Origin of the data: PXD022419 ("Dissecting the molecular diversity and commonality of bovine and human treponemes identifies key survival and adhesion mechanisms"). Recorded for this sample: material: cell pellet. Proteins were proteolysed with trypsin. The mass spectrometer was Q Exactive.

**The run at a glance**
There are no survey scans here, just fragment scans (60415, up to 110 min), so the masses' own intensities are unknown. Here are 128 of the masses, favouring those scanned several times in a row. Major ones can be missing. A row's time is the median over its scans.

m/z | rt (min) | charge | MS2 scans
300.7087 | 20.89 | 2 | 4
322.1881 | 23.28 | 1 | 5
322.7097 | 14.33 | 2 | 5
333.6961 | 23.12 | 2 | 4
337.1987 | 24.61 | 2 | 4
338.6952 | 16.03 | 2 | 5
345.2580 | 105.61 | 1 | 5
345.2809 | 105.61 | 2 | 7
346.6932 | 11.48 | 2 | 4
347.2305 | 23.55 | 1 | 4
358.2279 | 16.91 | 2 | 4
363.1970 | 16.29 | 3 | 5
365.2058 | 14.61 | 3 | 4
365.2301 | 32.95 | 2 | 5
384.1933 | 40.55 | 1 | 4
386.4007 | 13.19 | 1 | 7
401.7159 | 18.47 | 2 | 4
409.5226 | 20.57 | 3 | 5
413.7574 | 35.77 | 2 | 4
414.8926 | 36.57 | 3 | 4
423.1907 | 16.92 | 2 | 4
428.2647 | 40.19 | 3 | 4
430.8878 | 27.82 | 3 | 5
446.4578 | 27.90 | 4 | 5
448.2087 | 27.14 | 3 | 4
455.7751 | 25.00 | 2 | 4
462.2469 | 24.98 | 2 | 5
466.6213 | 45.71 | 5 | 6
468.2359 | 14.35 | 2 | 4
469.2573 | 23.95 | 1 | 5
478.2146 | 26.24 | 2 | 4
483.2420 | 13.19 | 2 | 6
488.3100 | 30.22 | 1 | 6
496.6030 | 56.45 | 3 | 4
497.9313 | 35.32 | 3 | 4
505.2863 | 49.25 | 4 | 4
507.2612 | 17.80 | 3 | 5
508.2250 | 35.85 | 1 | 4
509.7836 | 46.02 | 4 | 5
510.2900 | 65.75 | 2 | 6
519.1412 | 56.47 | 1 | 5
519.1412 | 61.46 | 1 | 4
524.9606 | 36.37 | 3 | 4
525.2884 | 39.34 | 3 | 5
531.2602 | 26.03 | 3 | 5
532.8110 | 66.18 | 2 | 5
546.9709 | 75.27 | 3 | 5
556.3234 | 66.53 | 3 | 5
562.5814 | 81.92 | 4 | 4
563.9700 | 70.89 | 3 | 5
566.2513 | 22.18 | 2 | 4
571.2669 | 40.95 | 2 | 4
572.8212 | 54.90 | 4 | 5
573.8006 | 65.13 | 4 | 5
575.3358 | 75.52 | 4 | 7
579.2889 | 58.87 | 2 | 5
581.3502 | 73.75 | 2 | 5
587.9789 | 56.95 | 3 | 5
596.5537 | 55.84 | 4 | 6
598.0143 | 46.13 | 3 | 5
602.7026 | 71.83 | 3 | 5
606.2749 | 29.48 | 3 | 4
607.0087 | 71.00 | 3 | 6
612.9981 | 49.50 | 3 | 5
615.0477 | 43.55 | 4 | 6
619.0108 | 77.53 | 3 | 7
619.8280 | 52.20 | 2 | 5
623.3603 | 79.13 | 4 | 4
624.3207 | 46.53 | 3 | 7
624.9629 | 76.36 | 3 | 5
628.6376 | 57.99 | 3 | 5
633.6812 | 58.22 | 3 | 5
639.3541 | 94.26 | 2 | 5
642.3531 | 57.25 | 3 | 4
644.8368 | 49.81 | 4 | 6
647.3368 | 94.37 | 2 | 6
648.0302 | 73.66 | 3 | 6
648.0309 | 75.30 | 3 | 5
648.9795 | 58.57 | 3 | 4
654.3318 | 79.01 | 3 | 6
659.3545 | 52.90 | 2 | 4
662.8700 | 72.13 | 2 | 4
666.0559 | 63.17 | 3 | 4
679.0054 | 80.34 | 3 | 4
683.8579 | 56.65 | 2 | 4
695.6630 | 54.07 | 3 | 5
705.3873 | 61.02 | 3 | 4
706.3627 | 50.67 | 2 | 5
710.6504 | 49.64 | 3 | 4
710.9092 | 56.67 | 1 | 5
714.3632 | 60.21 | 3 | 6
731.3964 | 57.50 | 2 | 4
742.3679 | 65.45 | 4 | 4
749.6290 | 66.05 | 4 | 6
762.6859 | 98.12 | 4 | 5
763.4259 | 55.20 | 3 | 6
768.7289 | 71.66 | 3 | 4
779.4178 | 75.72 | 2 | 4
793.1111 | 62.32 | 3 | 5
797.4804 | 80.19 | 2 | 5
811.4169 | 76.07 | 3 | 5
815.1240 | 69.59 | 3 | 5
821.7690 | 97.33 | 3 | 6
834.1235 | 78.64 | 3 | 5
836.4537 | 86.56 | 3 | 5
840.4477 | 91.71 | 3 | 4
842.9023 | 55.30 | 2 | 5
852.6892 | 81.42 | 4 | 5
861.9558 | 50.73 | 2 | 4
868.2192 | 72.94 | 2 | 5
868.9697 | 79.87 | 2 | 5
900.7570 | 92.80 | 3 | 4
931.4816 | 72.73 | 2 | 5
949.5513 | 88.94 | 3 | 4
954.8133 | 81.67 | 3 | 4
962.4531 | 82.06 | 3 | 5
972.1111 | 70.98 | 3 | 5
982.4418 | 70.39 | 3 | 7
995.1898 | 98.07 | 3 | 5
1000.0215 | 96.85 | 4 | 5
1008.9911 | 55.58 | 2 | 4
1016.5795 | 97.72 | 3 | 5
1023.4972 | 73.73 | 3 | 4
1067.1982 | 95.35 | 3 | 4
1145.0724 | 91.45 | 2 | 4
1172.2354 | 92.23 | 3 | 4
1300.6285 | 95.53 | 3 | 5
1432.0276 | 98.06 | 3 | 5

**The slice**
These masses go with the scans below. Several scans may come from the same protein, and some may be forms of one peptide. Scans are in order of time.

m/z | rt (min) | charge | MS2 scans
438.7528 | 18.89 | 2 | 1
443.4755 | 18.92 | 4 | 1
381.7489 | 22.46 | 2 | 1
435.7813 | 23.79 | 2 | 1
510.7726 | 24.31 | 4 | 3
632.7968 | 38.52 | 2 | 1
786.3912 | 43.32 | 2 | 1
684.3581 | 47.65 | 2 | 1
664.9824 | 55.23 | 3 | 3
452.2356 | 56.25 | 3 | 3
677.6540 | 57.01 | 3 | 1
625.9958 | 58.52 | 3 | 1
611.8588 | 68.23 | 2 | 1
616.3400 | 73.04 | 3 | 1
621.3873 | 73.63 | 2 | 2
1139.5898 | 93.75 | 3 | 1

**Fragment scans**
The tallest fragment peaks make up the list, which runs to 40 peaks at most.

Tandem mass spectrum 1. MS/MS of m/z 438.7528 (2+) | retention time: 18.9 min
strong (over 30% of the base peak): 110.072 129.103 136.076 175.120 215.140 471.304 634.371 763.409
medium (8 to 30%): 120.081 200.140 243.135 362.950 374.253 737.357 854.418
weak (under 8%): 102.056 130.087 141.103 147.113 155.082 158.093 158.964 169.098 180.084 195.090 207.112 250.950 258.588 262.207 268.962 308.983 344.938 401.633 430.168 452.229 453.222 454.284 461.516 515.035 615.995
Interpretation: IEYPAKR
Estimated confidence: confident, 99%
Close rivals: none
Source protein: Glycosyltransferase family 4 protein (FUT82_06625, A0A0B7GQV9, Treponema phagedenis)
Explained peaks: [(102.056, "imm E"), (136.076, "imm Y"), (141.103, "internal PA-CO"), (158.093, "y1-NH3"), (169.098, "internal PA"), (175.120, "y1"), (200.140, "internal AK"), (215.140, "a2"), (243.135, "b2"), (374.253, "y3"), (454.284, "y4-NH3"), (471.304, "y4"), (634.371, "y5"), (763.409, "y6")]

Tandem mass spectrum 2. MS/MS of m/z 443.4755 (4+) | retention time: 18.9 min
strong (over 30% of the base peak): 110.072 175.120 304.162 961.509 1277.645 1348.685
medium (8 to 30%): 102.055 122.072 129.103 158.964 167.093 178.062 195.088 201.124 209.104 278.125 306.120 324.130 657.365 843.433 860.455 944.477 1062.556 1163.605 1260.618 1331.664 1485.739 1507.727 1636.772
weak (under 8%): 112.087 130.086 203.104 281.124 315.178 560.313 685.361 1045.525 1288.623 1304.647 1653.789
Interpretation: VEGHANTTTGTLREER
Estimated confidence: confident, 99%
Close rivals: none
Source protein: OmpA family protein (TPHV1_20129, A0A0B7GVL3, Treponema phagedenis)
Explained peaks: [(102.055, "imm E"), (110.072, "imm H"), (112.087, "imm R-NH3"), (167.093, "internal GH-CO"), (175.120, "y1"), (195.088, "internal GH"), (201.124, "a2"), (203.104, "internal TT"), (209.104, "internal HA"), (304.162, "y2"), (306.120, "internal EGH-H2O"), (324.130, "internal EGH"), (685.361, "y5-NH3"), (843.433, "y7-NH3"), (860.455, "y7"), (944.477, "y8-NH3"), (961.509, "y8"), (1045.525, "y9-NH3"), (1062.556, "y9"), (1163.605, "y10"), (1260.618, "y11-NH3"), (1277.645, "y11"), (1331.664, "y12-NH3"), (1348.685, "y12"), (1485.739, "y13"), (1653.789, "y15-H2O")]

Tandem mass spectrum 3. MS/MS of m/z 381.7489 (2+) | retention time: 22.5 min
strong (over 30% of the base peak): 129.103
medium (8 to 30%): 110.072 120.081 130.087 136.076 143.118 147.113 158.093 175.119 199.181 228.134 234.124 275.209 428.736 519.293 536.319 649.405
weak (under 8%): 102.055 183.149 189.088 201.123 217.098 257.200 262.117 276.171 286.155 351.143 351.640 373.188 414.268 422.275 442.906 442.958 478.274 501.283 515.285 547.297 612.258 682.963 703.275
Interpretation: LGGLFKK
Estimated confidence: confident, 98%
Close rivals: none
Source protein: Uncharacterized protein (TPE_1003, S6A8A7, Treponema pedis)
Explained peaks: [(120.081, "imm F"), (129.103, "y1-H2O"), (130.087, "y1-NH3"), (143.118, "a2"), (147.113, "y1"), (228.134, "b3"), (275.209, "y2"), (422.275, "y3"), (649.405, "y6")]

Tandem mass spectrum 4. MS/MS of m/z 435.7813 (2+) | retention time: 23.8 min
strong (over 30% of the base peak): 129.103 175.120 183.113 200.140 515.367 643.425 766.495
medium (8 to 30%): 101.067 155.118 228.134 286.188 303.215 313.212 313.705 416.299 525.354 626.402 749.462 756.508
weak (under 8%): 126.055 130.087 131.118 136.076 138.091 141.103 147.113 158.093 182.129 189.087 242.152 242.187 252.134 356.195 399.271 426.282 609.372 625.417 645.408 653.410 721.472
Interpretation: NLQVLKR
Estimated confidence: confident, 99%
Close rivals: none
Source protein: OmpA family protein (TPHV1_20129, A0A0B7GVL3, Treponema phagedenis)
Explained peaks: [(158.093, "y1-NH3"), (175.120, "y1"), (200.140, "a2"), (228.134, "b2"), (242.152, "internal LQ"), (242.187, "internal LK"), (286.188, "y2-NH3"), (303.215, "y2"), (313.705, "y5-NH3^2"), (356.195, "b3"), (399.271, "y3-NH3"), (416.299, "y3"), (515.367, "y4"), (626.402, "y5-NH3"), (643.425, "y5"), (756.508, "y6")]

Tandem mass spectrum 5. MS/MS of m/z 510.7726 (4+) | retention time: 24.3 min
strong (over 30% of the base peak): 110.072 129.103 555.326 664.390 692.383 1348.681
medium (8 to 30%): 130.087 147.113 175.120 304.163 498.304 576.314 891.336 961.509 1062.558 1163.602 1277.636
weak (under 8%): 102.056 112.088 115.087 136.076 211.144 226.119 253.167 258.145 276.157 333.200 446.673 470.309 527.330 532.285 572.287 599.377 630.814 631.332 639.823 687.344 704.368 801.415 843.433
Relative to scan 2, this peptide measures about 269.19 Da heavier. The peaks in common include scan 2's y1, y2, y8, y9, y10, y11 and y12.
Interpretation: IRVEGHANTTTGTLREER
Estimated confidence: confident, 99%
Close rivals: none
Source protein: OmpA family protein (TPHV1_20129, A0A0B7GVL3, Treponema phagedenis)
Explained peaks: [(102.056, "imm E"), (110.072, "imm H"), (112.088, "imm R-NH3"), (175.120, "y1"), (253.167, "b2-NH3"), (304.163, "y2"), (470.309, "a4"), (498.304, "b4"), (527.330, "a5"), (555.326, "b5"), (572.287, "y4-NH3"), (630.814, "y11-NH3^2"), (664.390, "a6"), (692.383, "b6"), (843.433, "y7-NH3"), (961.509, "y8"), (1062.558, "y9"), (1163.602, "y10"), (1277.636, "y11"), (1348.681, "y12")]

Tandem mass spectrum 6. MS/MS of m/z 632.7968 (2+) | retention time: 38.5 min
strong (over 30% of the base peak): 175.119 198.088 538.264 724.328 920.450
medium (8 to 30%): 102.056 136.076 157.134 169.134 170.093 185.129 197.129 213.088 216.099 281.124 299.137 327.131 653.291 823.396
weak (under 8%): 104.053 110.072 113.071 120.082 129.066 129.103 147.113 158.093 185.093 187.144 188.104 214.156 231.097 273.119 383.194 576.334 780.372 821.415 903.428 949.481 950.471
Interpretation: GGTEPVADFTDR
Estimated confidence: confident, 99%
Close rivals: none
Source protein: OmpA family protein (TPHV1_20129, A0A0B7GVL3, Treponema phagedenis)
Explained peaks: [(102.056, "imm E"), (120.082, "imm F"), (158.093, "y1-NH3"), (169.134, "internal PV-CO"), (175.119, "y1"), (188.104, "a3"), (197.129, "internal PV"), (198.088, "b3-H2O"), (213.088, "internal TE-H2O"), (216.099, "b3"), (231.097, "internal TE"), (273.119, "y2-NH3"), (327.131, "b4-H2O"), (383.194, "internal PVAD"), (538.264, "y4"), (653.291, "y5"), (724.328, "y6"), (823.396, "y7"), (903.428, "y8-NH3"), (920.450, "y8")]

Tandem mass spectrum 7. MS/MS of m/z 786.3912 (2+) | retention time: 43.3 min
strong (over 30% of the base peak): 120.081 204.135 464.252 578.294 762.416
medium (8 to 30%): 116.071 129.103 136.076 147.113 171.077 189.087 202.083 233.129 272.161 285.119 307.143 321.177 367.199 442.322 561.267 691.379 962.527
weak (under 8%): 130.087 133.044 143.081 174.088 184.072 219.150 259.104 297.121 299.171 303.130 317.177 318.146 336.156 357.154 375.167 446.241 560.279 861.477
Interpretation: STNSGYTVAINPYGK
Estimated confidence: confident, 99%
Close rivals: none
Source protein: Apolipoprotein N-acyltransferase (lnt, A0A0B7GZB8, Treponema phagedenis)
Explained peaks: [(129.103, "y1-H2O"), (130.087, "y1-NH3"), (136.076, "imm Y"), (147.113, "y1"), (171.077, "b2-H2O"), (174.088, "internal NS-CO"), (184.072, "internal NS-H2O"), (189.087, "b2"), (202.083, "internal NS"), (204.135, "y2"), (259.104, "internal NSG"), (272.161, "internal TVA"), (285.119, "b3-H2O"), (299.171, "internal AIN"), (303.130, "b3"), (318.146, "internal PYG"), (367.199, "y3"), (375.167, "internal NPY"), (446.241, "y4-H2O"), (464.252, "y4"), (561.267, "y5-NH3"), (578.294, "y5"), (691.379, "y6"), (762.416, "y7"), (861.477, "y8"), (962.527, "y9")]

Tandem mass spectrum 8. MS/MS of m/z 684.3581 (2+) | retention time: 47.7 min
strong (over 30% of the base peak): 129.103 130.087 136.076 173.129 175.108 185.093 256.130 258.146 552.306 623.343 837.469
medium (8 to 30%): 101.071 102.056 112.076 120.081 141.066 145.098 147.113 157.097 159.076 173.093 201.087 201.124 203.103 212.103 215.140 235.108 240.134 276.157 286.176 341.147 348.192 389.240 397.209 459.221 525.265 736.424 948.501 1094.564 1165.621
Interpretation: TTAEQTLAYIEK
Estimated confidence: confident, 99%
Close rivals: none
Source protein: Glycosyltransferase family 4 protein (FUT82_06625, A0A0B7GQV9, Treponema phagedenis)
Explained peaks: [(101.071, "imm Q"), (102.056, "imm E"), (129.103, "y1-H2O"), (130.087, "y1-NH3"), (136.076, "imm Y"), (145.098, "internal TA-CO"), (147.113, "y1"), (173.093, "internal TA"), (175.108, "a2"), (185.093, "b2-H2O"), (201.087, "internal AE"), (203.103, "b2"), (215.140, "internal TL"), (235.108, "internal AY"), (256.130, "b3-H2O"), (258.146, "y2-H2O"), (276.157, "y2"), (286.176, "internal TLA"), (348.192, "internal LAY"), (389.240, "y3"), (552.306, "y4"), (623.343, "y5"), (736.424, "y6"), (837.469, "y7"), (948.501, "y8-NH3"), (1094.564, "y9"), (1165.621, "y10")]

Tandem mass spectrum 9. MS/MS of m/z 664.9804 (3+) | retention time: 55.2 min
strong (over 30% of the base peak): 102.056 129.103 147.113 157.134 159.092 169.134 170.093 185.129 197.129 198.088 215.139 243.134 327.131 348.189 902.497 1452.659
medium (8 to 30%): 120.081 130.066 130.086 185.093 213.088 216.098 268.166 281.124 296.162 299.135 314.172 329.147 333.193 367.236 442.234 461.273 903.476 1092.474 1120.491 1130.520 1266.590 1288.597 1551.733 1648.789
Relative to scan 6, this peptide measures about 728.34 Da heavier. Recurring here: that scan's b3. Shifted by that mass: that scan's y4 to 1266.590 (y9 here), y6 to 1452.659 (y11 here), y7 to 1551.733 (y12 here), y8 to 1648.789 (y13 here).
Interpretation: GGTEPVADFTDRNNWWK
Estimated confidence: confident, 99%
Close rivals: none
Source protein: OmpA family protein (TPHV1_20129, A0A0B7GVL3, Treponema phagedenis)
Explained peaks: [(102.056, "imm E"), (120.081, "imm F"), (129.103, "y1-H2O"), (130.086, "y1-NH3"), (147.113, "y1"), (159.092, "imm W"), (198.088, "b3-H2O"), (216.098, "b3"), (268.166, "internal PVA"), (327.131, "b4-H2O"), (333.193, "y2"), (1266.590, "y9"), (1452.659, "y11"), (1551.733, "y12"), (1648.789, "y13")]
Likely also present: ELAIAQEIISNK, charge 2, m/z 664.88; its peaks: b2 243.134, b3 314.172, y3 348.189, y4 461.273, y8 902.497

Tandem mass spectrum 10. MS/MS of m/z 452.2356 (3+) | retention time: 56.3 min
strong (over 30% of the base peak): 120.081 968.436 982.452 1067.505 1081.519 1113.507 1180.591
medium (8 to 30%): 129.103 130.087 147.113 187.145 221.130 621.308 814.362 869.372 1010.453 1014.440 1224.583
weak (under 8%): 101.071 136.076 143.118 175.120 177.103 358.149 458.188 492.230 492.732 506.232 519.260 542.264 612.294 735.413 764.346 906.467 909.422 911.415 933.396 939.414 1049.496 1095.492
Interpretation: unidentified

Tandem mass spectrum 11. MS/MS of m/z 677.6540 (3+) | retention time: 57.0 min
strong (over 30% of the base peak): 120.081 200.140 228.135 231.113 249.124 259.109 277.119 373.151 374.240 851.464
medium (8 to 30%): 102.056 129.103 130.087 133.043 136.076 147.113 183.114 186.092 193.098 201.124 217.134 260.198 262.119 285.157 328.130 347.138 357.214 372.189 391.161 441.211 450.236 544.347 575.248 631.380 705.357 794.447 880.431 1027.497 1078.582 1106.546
Interpretation: DGC[+57.0215]LNFFAGPTDNKFTAR
Estimated confidence: tentative, 60%
Close rivals: none
Source protein: Putative dehydrogenase (yggP, A0A0B7GXW2, Treponema phagedenis), if the peptide is right
Explained peaks: [(120.081, "imm F"), (133.043, "imm C(cam)"), (1106.546, "y10")]
Likely also present: EFNIGYSGINIK, charge 2, m/z 677.86; its peaks: y1 147.113, y2 260.198, b2 277.119, y3 374.240, b3 391.161, y5 544.347, y6 631.380, y8 851.464, y10 1078.582

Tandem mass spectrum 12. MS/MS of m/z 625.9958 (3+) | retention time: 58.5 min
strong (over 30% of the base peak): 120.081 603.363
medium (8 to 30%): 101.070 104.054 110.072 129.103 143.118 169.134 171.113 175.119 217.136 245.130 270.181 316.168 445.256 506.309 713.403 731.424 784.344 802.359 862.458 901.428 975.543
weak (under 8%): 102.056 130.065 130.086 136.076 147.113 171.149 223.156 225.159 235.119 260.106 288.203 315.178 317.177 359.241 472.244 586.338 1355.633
Interpretation: KIDDNESVLMQPFAIR
Estimated confidence: confident, 99%
Close rivals: none
Source protein: Glycosyltransferase family 4 protein (FUT82_06625, A0A0B7GQV9, Treponema phagedenis)
Explained peaks: [(101.070, "imm Q"), (102.056, "imm E"), (104.054, "imm M"), (120.081, "imm F"), (175.119, "y1"), (217.136, "internal PF-CO"), (225.159, "b2-NH3"), (245.130, "internal PF"), (260.106, "internal MQ"), (288.203, "y2"), (316.168, "internal PFA"), (359.241, "y3"), (472.244, "b4"), (506.309, "y4"), (586.338, "y5-NH3"), (603.363, "y5"), (731.424, "y6"), (784.344, "b7-H2O"), (802.359, "b7"), (862.458, "y7"), (901.428, "b8"), (975.543, "y8")]

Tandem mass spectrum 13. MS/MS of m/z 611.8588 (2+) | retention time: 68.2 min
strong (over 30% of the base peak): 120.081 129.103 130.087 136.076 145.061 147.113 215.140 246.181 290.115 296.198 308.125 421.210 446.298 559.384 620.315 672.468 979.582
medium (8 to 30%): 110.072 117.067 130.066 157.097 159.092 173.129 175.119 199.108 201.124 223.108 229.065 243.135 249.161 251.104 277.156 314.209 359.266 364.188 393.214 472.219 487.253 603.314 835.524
Interpretation: SGVGSYILSLVK
Estimated confidence: confident, 99%
Close rivals: none
Source protein: Glycosyltransferase family 4 protein (FUT82_06625, A0A0B7GQV9, Treponema phagedenis)
Explained peaks: [(117.067, "a2"), (129.103, "y1-H2O"), (130.087, "y1-NH3"), (136.076, "imm Y"), (145.061, "b2"), (147.113, "y1"), (157.097, "internal GV"), (173.129, "internal LS-CO"), (201.124, "internal LS"), (223.108, "internal SY-CO"), (246.181, "y2"), (249.161, "internal YI-CO"), (251.104, "internal SY"), (277.156, "internal YI"), (290.115, "internal GSY-H2O"), (296.198, "internal ILS-H2O"), (308.125, "internal GSY"), (314.209, "internal ILS"), (359.266, "y3"), (364.188, "internal SYI"), (421.210, "internal GSYI"), (446.298, "y4"), (559.384, "y5"), (672.468, "y6"), (835.524, "y7"), (979.582, "y9")]

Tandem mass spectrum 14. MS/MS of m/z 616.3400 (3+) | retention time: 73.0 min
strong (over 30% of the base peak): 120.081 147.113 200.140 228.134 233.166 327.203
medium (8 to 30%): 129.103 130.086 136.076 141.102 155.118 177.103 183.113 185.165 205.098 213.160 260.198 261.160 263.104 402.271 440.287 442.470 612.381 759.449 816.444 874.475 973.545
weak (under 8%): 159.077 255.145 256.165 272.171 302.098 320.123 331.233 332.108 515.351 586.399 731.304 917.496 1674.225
Interpretation: no confident match

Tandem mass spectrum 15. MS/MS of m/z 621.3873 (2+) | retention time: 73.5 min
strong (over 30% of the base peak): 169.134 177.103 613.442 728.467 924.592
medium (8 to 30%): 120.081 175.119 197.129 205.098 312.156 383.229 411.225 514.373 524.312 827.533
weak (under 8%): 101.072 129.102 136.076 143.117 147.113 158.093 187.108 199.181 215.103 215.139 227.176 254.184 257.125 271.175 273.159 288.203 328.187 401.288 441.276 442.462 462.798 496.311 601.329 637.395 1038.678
Interpretation: GFIPVDVLIIR
Estimated confidence: confident, 99%
Close rivals: none
Source protein: OmpA family protein (TPHV1_20129, A0A0B7GVL3, Treponema phagedenis)
Explained peaks: [(120.081, "imm F"), (158.093, "y1-NH3"), (169.134, "internal PV-CO"), (175.119, "y1"), (177.103, "a2"), (187.108, "internal VD-CO"), (197.129, "internal PV"), (199.181, "internal LI-CO"), (205.098, "b2"), (215.103, "internal VD"), (227.176, "internal LI"), (271.175, "y2-NH3"), (288.203, "y2"), (312.156, "internal PVD"), (328.187, "internal DVL"), (401.288, "y3"), (411.225, "internal PVDV"), (462.798, "y8^2"), (514.373, "y4"), (524.312, "internal PVDVL"), (613.442, "y5"), (637.395, "internal PVDVLI"), (728.467, "y6"), (827.533, "y7"), (924.592, "y8")]

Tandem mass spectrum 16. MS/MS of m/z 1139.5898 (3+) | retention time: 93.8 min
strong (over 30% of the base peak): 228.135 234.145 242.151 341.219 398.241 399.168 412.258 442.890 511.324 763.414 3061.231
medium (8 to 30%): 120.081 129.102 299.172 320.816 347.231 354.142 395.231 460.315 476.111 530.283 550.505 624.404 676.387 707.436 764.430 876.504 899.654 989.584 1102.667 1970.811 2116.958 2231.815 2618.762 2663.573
Interpretation: LNIAVIQQNADPWDMSNFEQILLSSELLSK
Estimated confidence: fairly confident, 90%
Close rivals: none
Source protein: Apolipoprotein N-acyltransferase (lnt, A0A0B7GZB8, Treponema phagedenis)
Explained peaks: [(120.081, "imm F"), (129.102, "y1-H2O"), (228.135, "b2"), (234.145, "y2"), (242.151, "internal IQ"), (299.172, "internal NIA"), (341.219, "b3"), (347.231, "y3"), (395.231, "b4-NH3"), (398.241, "internal NIAV"), (399.168, "internal DPW"), (412.258, "b4"), (460.315, "y4"), (511.324, "b5"), (624.404, "b6"), (676.387, "y6"), (763.414, "y7"), (876.504, "y8"), (989.584, "y9"), (1102.667, "y10")]

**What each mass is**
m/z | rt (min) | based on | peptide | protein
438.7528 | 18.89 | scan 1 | IEYPAKR | Glycosyltransferase family 4 protein (A0A0B7GQV9)
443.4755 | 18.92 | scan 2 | VEGHANTTTGTLREER | OmpA family protein (A0A0B7GVL3)
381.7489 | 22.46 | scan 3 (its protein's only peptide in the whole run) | LGGLFKK | Uncharacterized protein (S6A8A7) (rests on one peptide)
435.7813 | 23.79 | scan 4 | NLQVLKR | OmpA family protein (A0A0B7GVL3)
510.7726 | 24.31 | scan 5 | IRVEGHANTTTGTLREER | OmpA family protein (A0A0B7GVL3)
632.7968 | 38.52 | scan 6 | GGTEPVADFTDR | OmpA family protein (A0A0B7GVL3)
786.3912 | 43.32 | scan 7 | STNSGYTVAINPYGK | lnt
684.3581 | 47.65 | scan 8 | TTAEQTLAYIEK | Glycosyltransferase family 4 protein (A0A0B7GQV9)
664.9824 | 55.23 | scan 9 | GGTEPVADFTDRNNWWK | OmpA family protein (A0A0B7GVL3)
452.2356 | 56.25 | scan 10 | unlabelled | -
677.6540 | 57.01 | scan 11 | DGC[+57.0215]LNFFAGPTDNKFTAR (uncertain) | yggP, if the peptide is right
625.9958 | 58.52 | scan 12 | KIDDNESVLMQPFAIR | Glycosyltransferase family 4 protein (A0A0B7GQV9)
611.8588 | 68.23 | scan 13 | SGVGSYILSLVK | Glycosyltransferase family 4 protein (A0A0B7GQV9)
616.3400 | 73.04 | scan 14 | unlabelled | -
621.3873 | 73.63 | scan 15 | GFIPVDVLIIR | OmpA family protein (A0A0B7GVL3)
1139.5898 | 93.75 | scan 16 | LNIAVIQQNADPWDMSNFEQILLSSELLSK | lnt

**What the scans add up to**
- Scans 1, 8, 12 and 13: 4 peptides of Glycosyltransferase family 4 protein (FUT82_06625, A0A0B7GQV9, Treponema phagedenis). These scans cover residues 15-26, 176-191, 201-207 and 362-373 of its 376 residues.
- Scans 2, 4, 5, 6, 9 and 15: 6 peptides of OmpA family protein (TPHV1_20129, A0A0B7GVL3, Treponema phagedenis). These scans cover residues 1209-1219, 1251-1257, 1270-1287 and 1321-1337 of its 1347 residues.
- Scans 7 and 16: 2 peptides of Apolipoprotein N-acyltransferase (lnt, A0A0B7GZB8, Treponema phagedenis). These scans cover residues 227-256 and 455-469 of its 555 residues.